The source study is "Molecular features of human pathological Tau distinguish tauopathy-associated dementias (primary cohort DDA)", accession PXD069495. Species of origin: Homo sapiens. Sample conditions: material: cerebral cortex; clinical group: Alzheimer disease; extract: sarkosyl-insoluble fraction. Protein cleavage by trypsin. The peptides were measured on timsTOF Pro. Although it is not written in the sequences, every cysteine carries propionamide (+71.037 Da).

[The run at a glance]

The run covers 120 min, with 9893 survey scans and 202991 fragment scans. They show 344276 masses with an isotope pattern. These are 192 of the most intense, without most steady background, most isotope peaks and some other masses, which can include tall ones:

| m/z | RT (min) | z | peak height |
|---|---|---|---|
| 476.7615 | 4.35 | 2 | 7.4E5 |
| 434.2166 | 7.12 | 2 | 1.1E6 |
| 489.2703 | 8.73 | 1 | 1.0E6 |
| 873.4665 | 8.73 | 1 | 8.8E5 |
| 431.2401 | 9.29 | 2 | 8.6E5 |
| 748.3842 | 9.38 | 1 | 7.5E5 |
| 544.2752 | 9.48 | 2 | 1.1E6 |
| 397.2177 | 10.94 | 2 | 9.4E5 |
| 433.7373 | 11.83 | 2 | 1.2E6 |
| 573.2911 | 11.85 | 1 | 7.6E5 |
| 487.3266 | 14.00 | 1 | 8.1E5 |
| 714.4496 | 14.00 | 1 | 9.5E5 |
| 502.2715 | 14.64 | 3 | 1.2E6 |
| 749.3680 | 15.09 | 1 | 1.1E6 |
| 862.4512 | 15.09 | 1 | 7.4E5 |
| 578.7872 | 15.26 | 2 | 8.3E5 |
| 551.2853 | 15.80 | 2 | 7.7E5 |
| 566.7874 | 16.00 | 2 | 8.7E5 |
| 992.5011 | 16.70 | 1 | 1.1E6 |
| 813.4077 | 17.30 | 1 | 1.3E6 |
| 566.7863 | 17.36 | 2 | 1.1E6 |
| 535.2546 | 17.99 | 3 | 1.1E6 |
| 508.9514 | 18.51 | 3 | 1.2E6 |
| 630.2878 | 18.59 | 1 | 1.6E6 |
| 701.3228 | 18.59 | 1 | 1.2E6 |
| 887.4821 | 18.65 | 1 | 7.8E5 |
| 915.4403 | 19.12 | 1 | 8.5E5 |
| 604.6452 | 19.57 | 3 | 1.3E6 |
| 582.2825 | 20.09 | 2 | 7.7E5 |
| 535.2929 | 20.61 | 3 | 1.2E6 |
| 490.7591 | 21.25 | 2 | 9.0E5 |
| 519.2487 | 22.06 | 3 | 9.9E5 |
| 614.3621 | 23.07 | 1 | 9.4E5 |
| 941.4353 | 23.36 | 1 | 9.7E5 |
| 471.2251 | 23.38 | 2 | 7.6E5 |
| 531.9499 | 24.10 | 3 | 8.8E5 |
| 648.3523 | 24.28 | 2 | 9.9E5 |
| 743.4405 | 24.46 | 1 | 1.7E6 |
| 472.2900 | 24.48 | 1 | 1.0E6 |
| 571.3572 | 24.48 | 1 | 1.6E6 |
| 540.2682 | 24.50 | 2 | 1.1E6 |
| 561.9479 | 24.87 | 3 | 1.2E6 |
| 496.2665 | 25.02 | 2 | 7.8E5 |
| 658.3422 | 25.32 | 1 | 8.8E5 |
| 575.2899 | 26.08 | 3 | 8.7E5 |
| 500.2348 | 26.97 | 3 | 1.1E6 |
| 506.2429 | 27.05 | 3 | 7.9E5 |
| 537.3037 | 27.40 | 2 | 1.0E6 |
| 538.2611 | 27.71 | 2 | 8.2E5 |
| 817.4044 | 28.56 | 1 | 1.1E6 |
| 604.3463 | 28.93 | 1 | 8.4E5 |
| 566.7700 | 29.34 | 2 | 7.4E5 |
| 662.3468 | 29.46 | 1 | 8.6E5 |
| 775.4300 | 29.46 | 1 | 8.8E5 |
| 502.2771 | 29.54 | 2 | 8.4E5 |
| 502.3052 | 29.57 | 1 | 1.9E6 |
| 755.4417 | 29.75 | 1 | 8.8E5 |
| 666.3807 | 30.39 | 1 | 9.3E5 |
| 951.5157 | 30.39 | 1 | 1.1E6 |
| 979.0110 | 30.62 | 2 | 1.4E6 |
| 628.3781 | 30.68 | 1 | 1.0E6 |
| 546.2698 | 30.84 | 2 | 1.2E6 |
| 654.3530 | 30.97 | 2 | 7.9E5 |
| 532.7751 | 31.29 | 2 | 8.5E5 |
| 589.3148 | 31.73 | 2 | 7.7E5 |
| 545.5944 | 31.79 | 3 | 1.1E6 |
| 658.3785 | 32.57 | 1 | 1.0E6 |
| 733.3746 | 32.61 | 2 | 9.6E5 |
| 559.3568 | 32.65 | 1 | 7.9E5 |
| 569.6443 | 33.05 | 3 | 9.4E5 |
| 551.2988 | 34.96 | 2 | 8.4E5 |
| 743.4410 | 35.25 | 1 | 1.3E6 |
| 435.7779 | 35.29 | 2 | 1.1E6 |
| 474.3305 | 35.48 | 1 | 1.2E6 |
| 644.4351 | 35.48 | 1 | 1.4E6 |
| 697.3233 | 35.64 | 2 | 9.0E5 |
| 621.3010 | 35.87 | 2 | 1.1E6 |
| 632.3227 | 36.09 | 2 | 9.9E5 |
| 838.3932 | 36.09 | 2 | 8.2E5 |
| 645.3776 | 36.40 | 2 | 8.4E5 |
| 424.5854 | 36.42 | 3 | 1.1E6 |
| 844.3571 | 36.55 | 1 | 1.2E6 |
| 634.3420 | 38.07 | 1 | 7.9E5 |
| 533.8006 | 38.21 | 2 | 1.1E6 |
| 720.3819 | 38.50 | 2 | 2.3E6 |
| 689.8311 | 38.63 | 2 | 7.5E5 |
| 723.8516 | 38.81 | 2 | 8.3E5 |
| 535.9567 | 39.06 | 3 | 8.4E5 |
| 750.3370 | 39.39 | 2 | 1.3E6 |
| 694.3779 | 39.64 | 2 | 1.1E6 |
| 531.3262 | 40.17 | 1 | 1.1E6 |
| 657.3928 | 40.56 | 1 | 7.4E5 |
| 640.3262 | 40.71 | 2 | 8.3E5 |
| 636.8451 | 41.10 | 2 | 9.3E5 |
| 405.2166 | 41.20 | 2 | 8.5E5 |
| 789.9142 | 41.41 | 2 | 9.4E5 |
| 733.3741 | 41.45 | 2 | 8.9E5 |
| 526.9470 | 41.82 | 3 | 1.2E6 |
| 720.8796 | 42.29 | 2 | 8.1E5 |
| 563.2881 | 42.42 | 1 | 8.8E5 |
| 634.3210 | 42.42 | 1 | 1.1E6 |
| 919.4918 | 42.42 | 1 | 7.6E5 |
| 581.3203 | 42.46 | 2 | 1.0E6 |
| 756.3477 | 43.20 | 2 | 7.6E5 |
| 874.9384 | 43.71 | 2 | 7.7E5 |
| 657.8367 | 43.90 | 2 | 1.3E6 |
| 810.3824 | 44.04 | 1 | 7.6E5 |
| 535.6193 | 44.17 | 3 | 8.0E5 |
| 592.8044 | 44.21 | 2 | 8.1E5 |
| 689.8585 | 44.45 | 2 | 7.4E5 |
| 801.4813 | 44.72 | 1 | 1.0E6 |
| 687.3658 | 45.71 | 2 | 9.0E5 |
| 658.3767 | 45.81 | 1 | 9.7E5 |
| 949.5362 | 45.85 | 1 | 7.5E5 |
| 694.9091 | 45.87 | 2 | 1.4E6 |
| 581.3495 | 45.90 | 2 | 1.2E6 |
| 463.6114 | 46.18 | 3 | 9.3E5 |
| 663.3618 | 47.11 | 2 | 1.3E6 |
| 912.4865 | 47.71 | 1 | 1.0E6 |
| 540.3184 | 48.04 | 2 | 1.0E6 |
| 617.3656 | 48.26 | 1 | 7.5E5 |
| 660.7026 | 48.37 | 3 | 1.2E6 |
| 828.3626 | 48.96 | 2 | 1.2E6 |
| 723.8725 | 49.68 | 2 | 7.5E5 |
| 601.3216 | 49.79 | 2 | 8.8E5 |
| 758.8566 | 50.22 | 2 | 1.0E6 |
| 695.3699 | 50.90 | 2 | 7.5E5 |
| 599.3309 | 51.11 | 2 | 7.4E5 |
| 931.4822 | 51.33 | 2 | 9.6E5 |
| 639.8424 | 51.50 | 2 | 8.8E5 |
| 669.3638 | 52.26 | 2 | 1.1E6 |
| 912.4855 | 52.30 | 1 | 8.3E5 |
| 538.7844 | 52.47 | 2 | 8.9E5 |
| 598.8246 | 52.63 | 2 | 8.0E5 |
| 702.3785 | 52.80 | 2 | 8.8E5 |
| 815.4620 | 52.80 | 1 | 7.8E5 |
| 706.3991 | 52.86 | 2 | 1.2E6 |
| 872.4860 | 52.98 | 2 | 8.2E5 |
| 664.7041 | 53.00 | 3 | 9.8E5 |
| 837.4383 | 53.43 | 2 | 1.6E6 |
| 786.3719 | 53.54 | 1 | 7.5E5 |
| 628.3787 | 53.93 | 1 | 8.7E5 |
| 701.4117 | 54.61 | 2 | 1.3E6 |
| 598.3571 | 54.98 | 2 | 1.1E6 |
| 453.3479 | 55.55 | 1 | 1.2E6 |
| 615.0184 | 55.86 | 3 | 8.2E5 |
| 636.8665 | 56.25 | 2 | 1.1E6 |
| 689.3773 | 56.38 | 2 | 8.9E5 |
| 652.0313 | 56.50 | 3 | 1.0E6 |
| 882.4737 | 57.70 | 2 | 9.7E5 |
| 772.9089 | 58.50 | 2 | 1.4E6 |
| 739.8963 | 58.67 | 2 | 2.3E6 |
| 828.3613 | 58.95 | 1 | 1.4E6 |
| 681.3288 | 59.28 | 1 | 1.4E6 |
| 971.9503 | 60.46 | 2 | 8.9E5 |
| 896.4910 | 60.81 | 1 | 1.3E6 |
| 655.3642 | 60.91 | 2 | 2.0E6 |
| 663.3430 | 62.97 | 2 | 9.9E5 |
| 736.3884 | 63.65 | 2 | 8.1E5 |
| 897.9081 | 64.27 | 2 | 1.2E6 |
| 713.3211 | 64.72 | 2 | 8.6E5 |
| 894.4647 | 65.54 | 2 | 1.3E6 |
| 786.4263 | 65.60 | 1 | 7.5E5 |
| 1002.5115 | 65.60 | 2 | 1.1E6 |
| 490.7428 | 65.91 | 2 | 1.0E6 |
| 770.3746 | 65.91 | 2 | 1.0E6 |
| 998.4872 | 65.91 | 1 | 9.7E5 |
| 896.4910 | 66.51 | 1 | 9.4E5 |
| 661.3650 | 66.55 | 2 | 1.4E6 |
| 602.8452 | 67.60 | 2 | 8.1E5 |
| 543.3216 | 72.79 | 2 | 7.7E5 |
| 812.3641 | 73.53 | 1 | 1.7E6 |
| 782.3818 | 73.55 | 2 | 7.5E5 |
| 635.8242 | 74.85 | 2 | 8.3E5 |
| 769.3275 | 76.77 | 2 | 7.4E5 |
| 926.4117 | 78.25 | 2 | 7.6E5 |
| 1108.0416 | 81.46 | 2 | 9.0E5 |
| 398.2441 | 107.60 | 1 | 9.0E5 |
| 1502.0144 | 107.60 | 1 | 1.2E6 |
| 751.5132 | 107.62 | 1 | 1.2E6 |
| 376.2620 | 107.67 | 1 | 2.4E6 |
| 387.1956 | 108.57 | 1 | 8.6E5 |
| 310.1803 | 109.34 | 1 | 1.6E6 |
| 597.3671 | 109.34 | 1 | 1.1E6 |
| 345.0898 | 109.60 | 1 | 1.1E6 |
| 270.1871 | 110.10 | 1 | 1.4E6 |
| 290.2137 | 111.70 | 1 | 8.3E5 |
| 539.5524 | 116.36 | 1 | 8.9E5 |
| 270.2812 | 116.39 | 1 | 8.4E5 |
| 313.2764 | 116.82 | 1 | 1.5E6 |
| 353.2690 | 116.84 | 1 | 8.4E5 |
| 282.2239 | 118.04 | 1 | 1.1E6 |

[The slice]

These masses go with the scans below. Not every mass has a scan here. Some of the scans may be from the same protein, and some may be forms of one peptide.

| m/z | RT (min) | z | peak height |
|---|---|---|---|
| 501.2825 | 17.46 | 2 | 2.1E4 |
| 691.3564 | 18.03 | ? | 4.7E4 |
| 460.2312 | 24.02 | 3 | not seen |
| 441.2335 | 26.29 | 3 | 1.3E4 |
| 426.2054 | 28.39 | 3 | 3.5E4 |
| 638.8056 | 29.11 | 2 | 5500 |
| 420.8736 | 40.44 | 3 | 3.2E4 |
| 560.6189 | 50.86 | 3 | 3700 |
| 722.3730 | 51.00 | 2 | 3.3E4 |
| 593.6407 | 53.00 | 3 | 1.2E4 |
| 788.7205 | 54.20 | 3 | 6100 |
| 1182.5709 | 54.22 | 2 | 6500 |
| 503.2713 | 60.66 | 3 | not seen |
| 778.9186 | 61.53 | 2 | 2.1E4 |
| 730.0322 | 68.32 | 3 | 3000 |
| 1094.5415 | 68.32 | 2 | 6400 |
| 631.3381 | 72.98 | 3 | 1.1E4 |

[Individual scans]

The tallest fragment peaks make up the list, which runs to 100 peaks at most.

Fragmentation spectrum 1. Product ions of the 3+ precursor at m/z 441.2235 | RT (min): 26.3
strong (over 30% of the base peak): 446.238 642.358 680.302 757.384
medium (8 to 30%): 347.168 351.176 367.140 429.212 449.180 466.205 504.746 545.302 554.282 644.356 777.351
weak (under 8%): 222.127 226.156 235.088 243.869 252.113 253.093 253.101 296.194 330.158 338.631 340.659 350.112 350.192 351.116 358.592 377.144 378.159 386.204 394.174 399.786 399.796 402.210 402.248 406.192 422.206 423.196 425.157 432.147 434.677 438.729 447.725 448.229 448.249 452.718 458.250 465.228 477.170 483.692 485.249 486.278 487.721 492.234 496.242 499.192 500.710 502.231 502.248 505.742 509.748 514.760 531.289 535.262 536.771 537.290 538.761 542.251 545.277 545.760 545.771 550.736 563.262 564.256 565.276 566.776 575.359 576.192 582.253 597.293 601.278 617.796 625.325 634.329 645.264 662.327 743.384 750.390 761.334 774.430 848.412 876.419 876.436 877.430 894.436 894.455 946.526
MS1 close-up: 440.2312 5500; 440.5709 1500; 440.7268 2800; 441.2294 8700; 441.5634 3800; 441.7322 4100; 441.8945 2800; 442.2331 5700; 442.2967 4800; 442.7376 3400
Candidate: DVVNHDPVVGDR 0.99
From: Glycogen phosphorylase, brain form (PYGB, P11216)
Peak identities: 347.168 y3 | 446.238 y4 | 545.302 y5 | 642.358 y6 | 757.384 y7 | 894.436 y8 | 447.725 y8++ | 504.746 y9++ | 554.282 y10++ | 565.276 b5 | 680.302 b6 | 340.659 b6++ | 777.351 b7 | 876.419 b8 | 429.212 y4-NH3 | 625.325 y6-NH3 | 876.436 y8-H2O | 877.430 y8-NH3 | 545.277 y10-H2O++ | 545.771 y10-NH3++ | 253.093 internal HD | 351.176 internal VNH | 466.205 internal VNHD

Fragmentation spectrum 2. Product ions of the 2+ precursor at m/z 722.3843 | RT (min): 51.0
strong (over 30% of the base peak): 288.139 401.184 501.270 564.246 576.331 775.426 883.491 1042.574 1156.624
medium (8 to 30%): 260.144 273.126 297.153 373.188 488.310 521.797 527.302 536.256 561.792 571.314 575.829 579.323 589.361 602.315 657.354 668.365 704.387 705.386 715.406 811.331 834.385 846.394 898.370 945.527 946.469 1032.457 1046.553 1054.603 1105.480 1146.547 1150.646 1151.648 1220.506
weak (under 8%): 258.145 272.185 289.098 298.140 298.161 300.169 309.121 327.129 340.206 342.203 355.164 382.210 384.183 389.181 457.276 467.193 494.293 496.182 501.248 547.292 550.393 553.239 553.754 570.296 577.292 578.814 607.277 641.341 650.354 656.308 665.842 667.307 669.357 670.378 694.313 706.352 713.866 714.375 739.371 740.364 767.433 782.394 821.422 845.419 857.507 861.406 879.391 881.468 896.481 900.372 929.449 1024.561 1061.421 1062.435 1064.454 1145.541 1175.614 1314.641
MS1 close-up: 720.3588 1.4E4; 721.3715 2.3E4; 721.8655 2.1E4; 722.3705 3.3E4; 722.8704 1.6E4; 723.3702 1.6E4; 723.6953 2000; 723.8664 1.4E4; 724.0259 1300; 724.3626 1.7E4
Candidate: LCNPGLADTIVEK 0.99
From: Glycogen phosphorylase, brain form (PYGB, P11216)
Peak identities: 488.310 y4 | 589.361 y5 | 704.387 y6 | 775.426 y7 | 945.527 y9 | 1042.574 y10 | 521.797 y10++ | 1156.624 y11 | 578.814 y11++ | 665.842 y12++ | 288.139 b2 | 258.145 y2-H2O | 1024.561 y10-H2O | 570.296 y11-NH3++ | 260.144 a2 | 713.866 p-NH3++ | 342.203 internal IVE | 382.210 internal NPGL | 714.375 p-NH3++ 13C

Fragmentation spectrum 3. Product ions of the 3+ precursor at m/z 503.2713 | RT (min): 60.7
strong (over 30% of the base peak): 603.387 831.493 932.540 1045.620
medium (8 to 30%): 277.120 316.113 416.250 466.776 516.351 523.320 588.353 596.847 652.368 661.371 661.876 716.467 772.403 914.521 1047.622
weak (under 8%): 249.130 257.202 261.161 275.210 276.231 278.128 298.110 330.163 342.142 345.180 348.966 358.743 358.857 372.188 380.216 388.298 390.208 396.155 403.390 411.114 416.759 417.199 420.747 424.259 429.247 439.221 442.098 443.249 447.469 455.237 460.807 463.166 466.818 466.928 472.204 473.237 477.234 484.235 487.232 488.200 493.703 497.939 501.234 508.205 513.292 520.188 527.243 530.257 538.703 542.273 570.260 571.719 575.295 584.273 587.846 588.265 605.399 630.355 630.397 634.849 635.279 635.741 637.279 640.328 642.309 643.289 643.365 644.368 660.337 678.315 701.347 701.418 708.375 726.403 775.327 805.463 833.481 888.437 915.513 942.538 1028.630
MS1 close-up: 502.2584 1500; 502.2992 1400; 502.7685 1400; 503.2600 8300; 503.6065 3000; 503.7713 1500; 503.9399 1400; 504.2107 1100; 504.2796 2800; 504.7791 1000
Candidate: GEEFLTDLSQLKK 0.99
From: Glycogen phosphorylase, brain form (PYGB, P11216)
Peak identities: 275.210 y2 | 388.298 y3 | 516.351 y4 | 603.387 y5 | 716.467 y6 | 358.743 y6++ | 831.493 y7 | 416.250 y7++ | 932.540 y8 | 466.776 y8++ | 1045.620 y9 | 523.320 y9++ | 596.847 y10++ | 661.371 y11++ | 316.113 b3 | 914.521 y8-H2O | 915.513 y8-NH3 | 587.846 y10-H2O++ | 652.368 y11-H2O++ | 261.161 internal FL | 277.120 internal EF | 417.199 internal TDLS | 443.249 internal LTDL | 477.234 internal FLTD | 661.876 y11++ 13C

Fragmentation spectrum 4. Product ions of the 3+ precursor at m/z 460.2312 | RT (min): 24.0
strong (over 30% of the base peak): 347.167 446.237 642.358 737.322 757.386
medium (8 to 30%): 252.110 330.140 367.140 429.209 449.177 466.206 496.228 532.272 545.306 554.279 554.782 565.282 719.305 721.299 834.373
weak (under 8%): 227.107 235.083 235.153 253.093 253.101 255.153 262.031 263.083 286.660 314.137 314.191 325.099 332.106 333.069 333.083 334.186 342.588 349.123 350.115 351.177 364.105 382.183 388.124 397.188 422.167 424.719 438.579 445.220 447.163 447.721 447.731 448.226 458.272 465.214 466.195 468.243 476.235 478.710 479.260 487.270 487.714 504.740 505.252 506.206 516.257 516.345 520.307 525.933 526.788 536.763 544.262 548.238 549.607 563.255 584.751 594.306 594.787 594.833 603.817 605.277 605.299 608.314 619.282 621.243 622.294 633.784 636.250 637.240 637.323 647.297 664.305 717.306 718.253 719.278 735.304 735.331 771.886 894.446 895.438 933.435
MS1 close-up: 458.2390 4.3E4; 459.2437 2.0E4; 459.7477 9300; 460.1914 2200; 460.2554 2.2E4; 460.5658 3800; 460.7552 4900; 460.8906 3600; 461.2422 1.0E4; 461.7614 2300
Against scan 1, the neutral mass is about 57.02 Da heavier. Shared peaks include scan 1's y4, y5, y6, y7, y8, y8++, y9++ and y10++. Moved by the same mass: that scan's b5 to 622.294 (b6 here), b6 to 737.322 (b7 here), b7 to 834.373 (b8 here), b8 to 933.435 (b9 here).
Candidate: GDVVNHDPVVGDR 0.99
From: Glycogen phosphorylase, brain form (PYGB, P11216)
Peak identities: 347.167 y3 | 446.237 y4 | 545.306 y5 | 642.358 y6 | 757.386 y7 | 894.446 y8 | 447.721 y8++ | 504.740 y9++ | 554.279 y10++ | 603.817 y11++ | 622.294 b6 | 737.322 b7 | 834.373 b8 | 933.435 b9 | 330.140 y3-NH3 | 429.209 y4-NH3 | 496.228 y9-NH3++ | 605.277 b6-NH3 | 719.305 b7-H2O | 536.763 b11-NH3++ | 252.110 internal NH | 253.093 internal HD | 351.177 internal VNH | 466.206 internal VNHD | 468.243 internal PVVGD

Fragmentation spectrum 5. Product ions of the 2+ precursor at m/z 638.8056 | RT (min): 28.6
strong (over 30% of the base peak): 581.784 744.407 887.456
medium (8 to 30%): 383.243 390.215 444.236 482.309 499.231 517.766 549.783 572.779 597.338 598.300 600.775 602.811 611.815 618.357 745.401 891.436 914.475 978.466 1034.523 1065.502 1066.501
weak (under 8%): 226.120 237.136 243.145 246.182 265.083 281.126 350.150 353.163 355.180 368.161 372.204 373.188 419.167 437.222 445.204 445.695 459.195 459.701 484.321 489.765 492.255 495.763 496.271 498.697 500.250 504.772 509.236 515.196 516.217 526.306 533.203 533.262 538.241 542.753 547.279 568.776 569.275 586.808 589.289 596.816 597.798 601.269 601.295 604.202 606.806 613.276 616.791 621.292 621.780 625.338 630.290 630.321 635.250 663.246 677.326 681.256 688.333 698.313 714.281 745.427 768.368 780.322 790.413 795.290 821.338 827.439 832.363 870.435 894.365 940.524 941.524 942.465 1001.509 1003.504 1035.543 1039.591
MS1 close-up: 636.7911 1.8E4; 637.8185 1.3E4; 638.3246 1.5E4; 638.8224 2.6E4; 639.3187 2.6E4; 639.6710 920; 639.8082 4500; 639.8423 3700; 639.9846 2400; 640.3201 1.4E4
Candidate: NPSSM[+15.9949]FDVHVK 0.99
From: Glycogen phosphorylase, brain form (PYGB, P11216)
Peak identities: 246.182 y2 | 383.243 y3 | 482.309 y4 | 597.338 y5 | 744.407 y6 | 891.436 y7 | 978.466 y8 | 1065.502 y9 | 533.262 y9++ | 581.784 y10++ | 533.203 b5 | 795.290 b7 | 894.365 b8 | 516.217 b9++ | 827.439 y7-CH4SO | 437.222 y7-H2O++ | 914.475 y8-CH4SO | 1001.509 y9-CH4SO | 549.783 y10-CH4SO++ | 572.779 y10-H2O++ | 281.126 b3-H2O | 368.161 b4-H2O | 515.196 b5-H2O | 663.246 b6-NH3 | 1066.501 b10-CH4SO | 606.806 p-CH4SO++ | 630.290 p-NH3++ | 499.231 internal FDVH | 681.256 internal PSSM[+15.9949]FD

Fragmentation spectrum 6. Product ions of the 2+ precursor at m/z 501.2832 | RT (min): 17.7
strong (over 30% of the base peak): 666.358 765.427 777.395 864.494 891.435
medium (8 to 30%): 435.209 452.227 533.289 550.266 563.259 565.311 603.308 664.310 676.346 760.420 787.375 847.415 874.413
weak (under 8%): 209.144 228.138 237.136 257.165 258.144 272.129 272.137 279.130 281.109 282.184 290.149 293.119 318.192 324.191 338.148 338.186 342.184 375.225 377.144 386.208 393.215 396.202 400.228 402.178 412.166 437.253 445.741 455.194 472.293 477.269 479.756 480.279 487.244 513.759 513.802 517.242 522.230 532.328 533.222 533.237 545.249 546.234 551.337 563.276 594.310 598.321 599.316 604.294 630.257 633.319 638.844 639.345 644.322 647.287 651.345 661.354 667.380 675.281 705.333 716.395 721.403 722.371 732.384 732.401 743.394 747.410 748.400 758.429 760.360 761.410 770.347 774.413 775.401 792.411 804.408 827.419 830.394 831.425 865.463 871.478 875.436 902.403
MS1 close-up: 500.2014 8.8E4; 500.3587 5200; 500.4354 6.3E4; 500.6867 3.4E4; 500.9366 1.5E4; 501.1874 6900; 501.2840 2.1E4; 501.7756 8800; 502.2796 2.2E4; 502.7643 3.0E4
Candidate: HVVTLYNR 0.99
From: Glycogen phosphorylase, brain form (PYGB, P11216)
Peak identities: 452.227 y3 | 565.311 y4 | 666.358 y5 | 765.427 y6 | 864.494 y7 | 237.136 b2 | 437.253 b4 | 272.137 y2-NH3 | 747.410 y6-H2O | 748.400 y6-NH3 | 318.192 b3-H2O | 532.328 b5-H2O | 477.269 internal VTLY

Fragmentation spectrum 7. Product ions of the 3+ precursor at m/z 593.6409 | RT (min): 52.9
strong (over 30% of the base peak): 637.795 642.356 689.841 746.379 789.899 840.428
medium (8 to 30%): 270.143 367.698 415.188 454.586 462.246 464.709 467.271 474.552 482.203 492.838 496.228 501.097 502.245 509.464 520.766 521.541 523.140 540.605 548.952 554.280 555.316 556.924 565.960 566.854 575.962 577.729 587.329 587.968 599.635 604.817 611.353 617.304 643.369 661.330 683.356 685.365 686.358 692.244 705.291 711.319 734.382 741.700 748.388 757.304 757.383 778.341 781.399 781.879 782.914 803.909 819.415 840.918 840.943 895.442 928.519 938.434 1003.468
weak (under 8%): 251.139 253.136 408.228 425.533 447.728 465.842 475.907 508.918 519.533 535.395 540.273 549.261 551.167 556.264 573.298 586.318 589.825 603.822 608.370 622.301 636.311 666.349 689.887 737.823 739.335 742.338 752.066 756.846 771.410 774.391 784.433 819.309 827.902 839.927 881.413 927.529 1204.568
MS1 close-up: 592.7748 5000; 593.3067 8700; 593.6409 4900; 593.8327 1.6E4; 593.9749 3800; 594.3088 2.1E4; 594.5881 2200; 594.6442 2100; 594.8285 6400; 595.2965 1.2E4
Compared with scan 4, the neutral mass is about 400.23 Da heavier. Recurring here: that scan's y6, y7, y8++, y10++ and y11++.
Candidate: VTSIGDVVNHDPVVGDR 0.99
From: Glycogen phosphorylase, brain form (PYGB, P11216)
Peak identities: 642.356 y6 | 757.383 y7 | 447.728 y8++ | 554.280 y10++ | 603.822 y11++ | 661.330 y12++ | 689.841 y13++ | 746.379 y14++ | 789.899 y15++ | 840.428 y16++ | 573.298 b6 | 771.410 b8 | 496.228 y9-NH3++ | 781.399 y15-NH3++ | 270.143 b3-H2O | 587.968 p-NH3+++

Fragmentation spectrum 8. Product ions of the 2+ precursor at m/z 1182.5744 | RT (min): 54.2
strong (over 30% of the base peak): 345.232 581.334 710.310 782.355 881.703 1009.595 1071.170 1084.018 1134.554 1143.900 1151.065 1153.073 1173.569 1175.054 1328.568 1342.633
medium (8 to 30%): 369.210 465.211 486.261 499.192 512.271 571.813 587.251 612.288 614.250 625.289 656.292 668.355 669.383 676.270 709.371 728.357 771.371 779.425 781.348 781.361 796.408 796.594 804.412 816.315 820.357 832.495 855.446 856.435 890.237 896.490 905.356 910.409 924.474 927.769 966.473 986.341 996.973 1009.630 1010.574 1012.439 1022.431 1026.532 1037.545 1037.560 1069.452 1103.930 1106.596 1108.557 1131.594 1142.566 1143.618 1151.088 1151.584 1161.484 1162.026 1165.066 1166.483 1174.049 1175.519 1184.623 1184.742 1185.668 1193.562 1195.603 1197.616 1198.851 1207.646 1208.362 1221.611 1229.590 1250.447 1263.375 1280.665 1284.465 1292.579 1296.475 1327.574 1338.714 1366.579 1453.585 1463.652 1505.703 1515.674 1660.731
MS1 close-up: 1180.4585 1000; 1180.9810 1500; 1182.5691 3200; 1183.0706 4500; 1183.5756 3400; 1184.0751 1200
Candidate: IPAADLSQQISTAGTEASGTGNM[+15.9949]K 0.85
From: Glycogen phosphorylase, brain form (PYGB, P11216)
Peak identities: 465.211 y4 | 710.310 y7 | 781.348 y8 | 1327.574 y14 | 668.355 b7 | 924.474 b9 | 1037.560 b10 | 1173.569 p-H2O++ | 1174.049 p-NH3++

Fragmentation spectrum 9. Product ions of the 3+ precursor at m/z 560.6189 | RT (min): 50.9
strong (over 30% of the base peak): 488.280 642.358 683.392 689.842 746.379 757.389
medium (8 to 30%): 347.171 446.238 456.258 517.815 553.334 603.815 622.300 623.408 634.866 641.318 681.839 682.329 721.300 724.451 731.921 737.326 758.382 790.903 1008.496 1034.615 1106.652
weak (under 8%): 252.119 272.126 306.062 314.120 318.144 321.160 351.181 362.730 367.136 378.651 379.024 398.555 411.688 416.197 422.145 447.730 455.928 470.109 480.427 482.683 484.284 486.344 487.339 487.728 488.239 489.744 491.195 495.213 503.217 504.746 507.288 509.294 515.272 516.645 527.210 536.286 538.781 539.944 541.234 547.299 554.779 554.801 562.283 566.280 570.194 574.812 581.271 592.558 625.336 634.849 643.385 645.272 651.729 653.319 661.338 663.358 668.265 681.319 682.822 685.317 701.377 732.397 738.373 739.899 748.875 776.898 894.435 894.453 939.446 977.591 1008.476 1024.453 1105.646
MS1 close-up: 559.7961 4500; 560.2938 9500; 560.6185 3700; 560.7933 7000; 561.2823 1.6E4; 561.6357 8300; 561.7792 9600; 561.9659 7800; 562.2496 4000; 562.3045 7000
Compared with scan 7, the neutral mass is about 99.07 Da lighter. The peaks in common include scan 7's y6, y7, y8++, y11++, y12++, y13++ and y14++. Shifted by that mass, divided by the ion's charge: scan 7's y10++ to 504.746 (y9++ here).
Candidate: TSIGDVVNHDPVVGDR 0.99
From: Glycogen phosphorylase, brain form (PYGB, P11216)
Peak identities: 347.171 y3 | 446.238 y4 | 642.358 y6 | 757.389 y7 | 894.435 y8 | 447.730 y8++ | 1008.476 y9 | 504.746 y9++ | 603.815 y11++ | 661.338 y12++ | 689.842 y13++ | 746.379 y14++ | 625.336 y6-NH3 | 681.319 y13-NH3++ | 272.126 internal GDV | 351.181 internal VNH | 367.136 internal NHD

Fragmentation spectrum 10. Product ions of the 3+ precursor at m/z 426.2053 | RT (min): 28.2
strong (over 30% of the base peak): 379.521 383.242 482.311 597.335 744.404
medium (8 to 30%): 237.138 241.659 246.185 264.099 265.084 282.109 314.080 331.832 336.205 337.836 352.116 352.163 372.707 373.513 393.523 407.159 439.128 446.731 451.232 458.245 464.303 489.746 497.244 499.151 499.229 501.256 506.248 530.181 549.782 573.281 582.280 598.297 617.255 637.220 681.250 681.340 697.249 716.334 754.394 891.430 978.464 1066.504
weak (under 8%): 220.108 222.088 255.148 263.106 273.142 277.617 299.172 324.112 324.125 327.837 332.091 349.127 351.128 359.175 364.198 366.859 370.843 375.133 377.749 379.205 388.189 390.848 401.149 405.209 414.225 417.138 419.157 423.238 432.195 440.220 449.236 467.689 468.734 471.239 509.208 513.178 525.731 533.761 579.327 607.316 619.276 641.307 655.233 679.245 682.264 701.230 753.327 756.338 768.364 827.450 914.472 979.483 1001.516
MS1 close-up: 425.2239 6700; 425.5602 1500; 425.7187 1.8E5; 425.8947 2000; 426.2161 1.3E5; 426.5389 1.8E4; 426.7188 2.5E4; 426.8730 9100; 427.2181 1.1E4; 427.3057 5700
Same neutral mass as scan 5, at another charge and at about the same time. Recurring here: that scan's y2, y3, y4, y5, y6, y7 and y8.
Candidate: NPSSM[+15.9949]FDVHVK 0.98
From: Glycogen phosphorylase, brain form (PYGB, P11216)
Peak identities: 246.185 y2 | 383.242 y3 | 482.311 y4 | 241.659 y4++ | 597.335 y5 | 299.172 y5++ | 744.404 y6 | 372.707 y6++ | 891.430 y7 | 978.464 y8 | 489.746 y8++ | 388.189 y10+++ | 464.303 y4-H2O | 579.327 y5-H2O | 364.198 y6-NH3++ | 914.472 y8-CH4SO | 282.109 b3-NH3 | 1066.504 b10-CH4SO | 336.205 internal VHV | 352.163 internal DVH | 419.157 internal PSSM[+15.9949] | 451.232 internal DVHV | 499.229 internal FDVH | 509.208 internal M[+15.9949]FDV

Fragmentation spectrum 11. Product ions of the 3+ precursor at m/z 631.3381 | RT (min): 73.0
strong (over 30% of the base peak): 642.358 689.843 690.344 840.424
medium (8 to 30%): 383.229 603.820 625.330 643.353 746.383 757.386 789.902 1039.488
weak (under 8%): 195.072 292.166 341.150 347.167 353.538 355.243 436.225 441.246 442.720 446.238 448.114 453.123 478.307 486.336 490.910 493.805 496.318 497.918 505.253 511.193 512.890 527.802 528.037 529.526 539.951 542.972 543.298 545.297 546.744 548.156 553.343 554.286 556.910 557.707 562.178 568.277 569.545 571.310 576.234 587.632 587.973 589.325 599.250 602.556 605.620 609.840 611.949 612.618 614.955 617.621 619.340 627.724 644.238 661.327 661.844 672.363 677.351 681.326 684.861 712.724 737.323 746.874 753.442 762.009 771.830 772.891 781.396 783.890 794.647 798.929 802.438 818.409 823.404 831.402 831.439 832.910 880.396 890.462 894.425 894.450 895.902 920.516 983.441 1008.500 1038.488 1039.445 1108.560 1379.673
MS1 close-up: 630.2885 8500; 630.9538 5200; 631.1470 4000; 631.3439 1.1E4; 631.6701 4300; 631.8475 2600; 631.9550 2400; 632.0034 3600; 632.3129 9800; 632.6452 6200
Relative to scan 7, the neutral mass is about 113.09 Da heavier. Recurring here: that scan's y7, y10++, y11++, y12++, y13++, y14++, y15++ and y16++.
Candidate: LVTSIGDVVNHDPVVGDR 0.99
From: Glycogen phosphorylase, brain form (PYGB, P11216)
Peak identities: 347.167 y3 | 446.238 y4 | 545.297 y5 | 642.358 y6 | 757.386 y7 | 894.450 y8 | 1008.500 y9 | 554.286 y10++ | 603.820 y11++ | 661.327 y12++ | 689.843 y13++ | 746.383 y14++ | 789.902 y15++ | 840.424 y16++ | 681.326 y13-NH3++ | 781.396 y15-NH3++ | 831.402 y16-H2O++ | 383.229 b4-H2O | 496.318 b5-H2O | 553.343 b6-H2O | 625.330 p-H2O+++ | 690.344 y13++ 13C

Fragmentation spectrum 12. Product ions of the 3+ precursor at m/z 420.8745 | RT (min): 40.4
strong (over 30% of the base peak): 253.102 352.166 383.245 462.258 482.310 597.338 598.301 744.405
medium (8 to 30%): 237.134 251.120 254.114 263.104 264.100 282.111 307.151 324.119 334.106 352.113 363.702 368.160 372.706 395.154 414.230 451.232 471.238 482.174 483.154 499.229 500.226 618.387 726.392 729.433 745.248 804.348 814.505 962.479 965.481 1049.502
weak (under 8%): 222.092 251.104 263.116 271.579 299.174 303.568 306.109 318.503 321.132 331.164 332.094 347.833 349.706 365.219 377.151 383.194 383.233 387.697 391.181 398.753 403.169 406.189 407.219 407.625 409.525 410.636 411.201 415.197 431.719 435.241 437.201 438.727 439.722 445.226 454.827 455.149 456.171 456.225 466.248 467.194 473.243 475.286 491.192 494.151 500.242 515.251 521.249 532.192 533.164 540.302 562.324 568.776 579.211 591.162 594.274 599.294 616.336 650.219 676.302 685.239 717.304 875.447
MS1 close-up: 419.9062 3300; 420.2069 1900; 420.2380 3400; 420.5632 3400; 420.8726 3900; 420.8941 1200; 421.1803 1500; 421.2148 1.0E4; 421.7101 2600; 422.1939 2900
Compared with scan 10, this peptide measures about 15.99 Da lighter. Recurring here: scan 10's y3, y4, y5, y5++, y6 and y6++. Moved by the same mass: scan 10's y7 to 875.447, y8 to 962.479.
Candidate: NPSSMFDVHVK 0.99
From: Glycogen phosphorylase, brain form (PYGB, P11216)
Peak identities: 383.245 y3 | 482.310 y4 | 597.338 y5 | 299.174 y5++ | 744.405 y6 | 372.706 y6++ | 875.447 y7 | 962.479 y8 | 1049.502 y9 | 726.392 y6-H2O | 363.702 y6-H2O++ | 282.111 b3-NH3 | 368.160 b4-H2O | 415.197 p-NH3+++ | 403.169 internal PSSM | 451.232 internal DVHV | 499.229 internal FDVH

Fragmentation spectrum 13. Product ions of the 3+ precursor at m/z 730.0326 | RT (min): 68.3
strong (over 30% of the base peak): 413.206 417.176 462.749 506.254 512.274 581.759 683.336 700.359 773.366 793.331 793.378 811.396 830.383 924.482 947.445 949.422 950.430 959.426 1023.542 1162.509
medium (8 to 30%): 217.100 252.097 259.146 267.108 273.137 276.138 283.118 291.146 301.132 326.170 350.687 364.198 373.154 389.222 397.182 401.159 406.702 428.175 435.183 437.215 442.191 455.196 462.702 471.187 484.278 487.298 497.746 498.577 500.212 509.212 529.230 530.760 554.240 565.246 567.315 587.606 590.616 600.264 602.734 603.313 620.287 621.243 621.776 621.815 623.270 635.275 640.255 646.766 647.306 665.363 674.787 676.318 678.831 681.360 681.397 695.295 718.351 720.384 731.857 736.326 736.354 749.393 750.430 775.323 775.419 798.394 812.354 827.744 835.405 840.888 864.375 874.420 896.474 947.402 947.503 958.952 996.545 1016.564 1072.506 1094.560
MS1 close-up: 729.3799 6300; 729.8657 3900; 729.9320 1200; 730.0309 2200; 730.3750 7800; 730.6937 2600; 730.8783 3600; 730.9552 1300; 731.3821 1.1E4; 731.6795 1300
Candidate: VIPAADLSQQISTAGTEASGTGN 0.90
From: Glycogen phosphorylase, brain form (PYGB, P11216)
Peak identities: 435.183 y5 | 635.275 y7 | 793.331 y9 | 864.375 y10 | 567.315 b6 | 1023.542 b10 | 417.176 y5-H2O | 775.323 y9-H2O | 947.402 y11-H2O

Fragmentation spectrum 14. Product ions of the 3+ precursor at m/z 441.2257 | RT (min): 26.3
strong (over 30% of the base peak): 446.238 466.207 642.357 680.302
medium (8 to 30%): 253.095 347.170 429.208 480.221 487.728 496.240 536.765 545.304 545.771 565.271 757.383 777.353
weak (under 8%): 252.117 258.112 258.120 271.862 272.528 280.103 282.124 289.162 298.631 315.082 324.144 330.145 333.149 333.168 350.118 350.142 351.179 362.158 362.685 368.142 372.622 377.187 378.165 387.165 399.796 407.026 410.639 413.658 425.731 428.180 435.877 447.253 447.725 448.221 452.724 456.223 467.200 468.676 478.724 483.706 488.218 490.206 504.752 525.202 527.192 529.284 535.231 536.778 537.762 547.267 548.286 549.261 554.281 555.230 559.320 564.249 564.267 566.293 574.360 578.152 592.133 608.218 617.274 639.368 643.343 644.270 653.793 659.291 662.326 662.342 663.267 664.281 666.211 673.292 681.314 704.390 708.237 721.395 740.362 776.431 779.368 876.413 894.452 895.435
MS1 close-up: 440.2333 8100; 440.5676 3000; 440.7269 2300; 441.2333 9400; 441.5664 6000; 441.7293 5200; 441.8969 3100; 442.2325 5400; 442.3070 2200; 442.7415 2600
Same precursor as scan 1 and at about the same time. Shared peaks include scan 1's y4, y5, y6, y7, y8, y8++, y9++ and y10++.
Candidate: DVVNHDPVVGDR 0.99
From: Glycogen phosphorylase, brain form (PYGB, P11216)
Peak identities: 347.170 y3 | 446.238 y4 | 545.304 y5 | 642.357 y6 | 757.383 y7 | 894.452 y8 | 447.725 y8++ | 504.752 y9++ | 554.281 y10++ | 565.271 b5 | 680.302 b6 | 777.353 b7 | 876.413 b8 | 330.145 y3-NH3 | 429.208 y4-NH3 | 740.362 y7-NH3 | 496.240 y9-NH3++ | 545.771 y10-NH3++ | 547.267 b5-H2O | 663.267 b6-NH3 | 253.095 internal HD | 351.179 internal VNH | 466.207 internal VNHD

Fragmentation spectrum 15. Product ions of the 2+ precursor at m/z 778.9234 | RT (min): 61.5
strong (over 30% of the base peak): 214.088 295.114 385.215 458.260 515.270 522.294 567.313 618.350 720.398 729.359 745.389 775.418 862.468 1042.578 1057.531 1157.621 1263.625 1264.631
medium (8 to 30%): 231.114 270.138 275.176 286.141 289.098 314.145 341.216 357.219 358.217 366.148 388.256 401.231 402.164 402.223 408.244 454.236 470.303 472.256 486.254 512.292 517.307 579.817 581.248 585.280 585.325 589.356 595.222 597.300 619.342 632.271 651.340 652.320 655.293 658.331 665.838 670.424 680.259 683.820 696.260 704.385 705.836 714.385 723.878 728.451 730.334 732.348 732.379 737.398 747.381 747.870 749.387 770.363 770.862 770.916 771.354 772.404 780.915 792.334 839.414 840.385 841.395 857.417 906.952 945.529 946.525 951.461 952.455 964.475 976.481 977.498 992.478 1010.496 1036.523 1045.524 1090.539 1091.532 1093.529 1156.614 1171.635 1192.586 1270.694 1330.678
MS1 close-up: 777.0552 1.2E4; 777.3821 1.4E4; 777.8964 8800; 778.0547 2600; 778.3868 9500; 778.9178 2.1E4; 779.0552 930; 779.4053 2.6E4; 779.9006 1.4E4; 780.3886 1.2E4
Relative to scan 2, this peptide measures about 113.08 Da heavier. The peaks in common include that scan's y5, y6, y7, y9, y10, y11 and y12++.
Candidate: LLCNPGLADTIVEK 0.99
From: Glycogen phosphorylase, brain form (PYGB, P11216)
Peak identities: 589.356 y5 | 704.385 y6 | 775.418 y7 | 945.529 y9 | 1042.578 y10 | 1156.614 y11 | 1330.678 y12 | 665.838 y12++ | 515.270 b4 | 357.219 y3-H2O | 470.303 y4-H2O | 652.320 b6-NH3 | 951.461 b9-NH3 | 946.525 y9 13C | 1157.621 y11 13C

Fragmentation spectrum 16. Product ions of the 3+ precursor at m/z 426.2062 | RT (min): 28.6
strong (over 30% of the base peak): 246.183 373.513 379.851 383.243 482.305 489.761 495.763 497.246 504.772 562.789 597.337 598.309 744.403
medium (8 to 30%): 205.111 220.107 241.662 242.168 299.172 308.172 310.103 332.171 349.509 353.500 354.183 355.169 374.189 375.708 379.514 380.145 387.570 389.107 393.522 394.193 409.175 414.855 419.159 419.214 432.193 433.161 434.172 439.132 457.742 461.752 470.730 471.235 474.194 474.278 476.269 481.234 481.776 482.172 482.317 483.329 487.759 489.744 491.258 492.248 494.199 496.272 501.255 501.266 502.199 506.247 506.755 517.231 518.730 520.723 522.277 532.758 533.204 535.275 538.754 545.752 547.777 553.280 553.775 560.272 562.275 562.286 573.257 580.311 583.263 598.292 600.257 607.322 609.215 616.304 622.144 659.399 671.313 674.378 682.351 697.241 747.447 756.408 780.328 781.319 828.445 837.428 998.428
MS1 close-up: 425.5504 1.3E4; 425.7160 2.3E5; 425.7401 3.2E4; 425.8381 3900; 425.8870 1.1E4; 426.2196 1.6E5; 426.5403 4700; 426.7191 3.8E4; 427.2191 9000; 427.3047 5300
The same neutral mass as scan 5, at another charge and at about the same time. The peaks in common include that scan's b5, y2, y3, y4, y5 and y6.
Candidate: NPSSM[+15.9949]FDVHVK 0.95
From: Glycogen phosphorylase, brain form (PYGB, P11216)
Peak identities: 246.183 y2 | 383.243 y3 | 482.305 y4 | 241.662 y4++ | 597.337 y5 | 299.172 y5++ | 744.403 y6 | 489.744 y8++ | 533.204 b5 | 580.311 y5-NH3 | 457.742 y8-CH4SO++ | 481.234 y8-NH3++ | 419.159 internal PSSM[+15.9949]

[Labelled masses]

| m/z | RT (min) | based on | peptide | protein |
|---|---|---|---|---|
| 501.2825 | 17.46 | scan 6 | HVVTLYNR | PYGB |
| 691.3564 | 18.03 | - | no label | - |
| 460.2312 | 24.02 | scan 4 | GDVVNHDPVVGDR | PYGB |
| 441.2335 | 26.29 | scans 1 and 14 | DVVNHDPVVGDR | PYGB |
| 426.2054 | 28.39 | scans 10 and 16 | NPSSM[+15.9949]FDVHVK | PYGB |
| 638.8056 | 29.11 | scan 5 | NPSSM[+15.9949]FDVHVK | PYGB |
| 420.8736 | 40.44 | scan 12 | NPSSMFDVHVK | PYGB |
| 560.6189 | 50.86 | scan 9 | TSIGDVVNHDPVVGDR | PYGB |
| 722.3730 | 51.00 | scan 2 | LCNPGLADTIVEK | PYGB |
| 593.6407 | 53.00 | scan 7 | VTSIGDVVNHDPVVGDR | PYGB |
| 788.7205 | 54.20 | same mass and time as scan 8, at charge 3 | IPAADLSQQISTAGTEASGTGNM[+15.9949]K | PYGB |
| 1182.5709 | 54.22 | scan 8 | IPAADLSQQISTAGTEASGTGNM[+15.9949]K | PYGB |
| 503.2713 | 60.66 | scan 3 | GEEFLTDLSQLKK | PYGB |
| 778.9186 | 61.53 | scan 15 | LLCNPGLADTIVEK | PYGB |
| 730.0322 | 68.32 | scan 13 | VIPAADLSQQISTAGTEASGTGN | PYGB |
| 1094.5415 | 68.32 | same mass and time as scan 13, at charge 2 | VIPAADLSQQISTAGTEASGTGN | PYGB |
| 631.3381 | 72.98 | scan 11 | LVTSIGDVVNHDPVVGDR | PYGB |

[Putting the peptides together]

- Scans 1, 2, 3, 4, 5, 6, 7, 8, 9, 10, 11, 12, 13, 14, 15 and 16: 12 peptides of Glycogen phosphorylase, brain form (PYGB, P11216). These scans cover residues 494-507, 509-521, 559-569, 583-590, 623-640 and 657-681 of its 843 residues.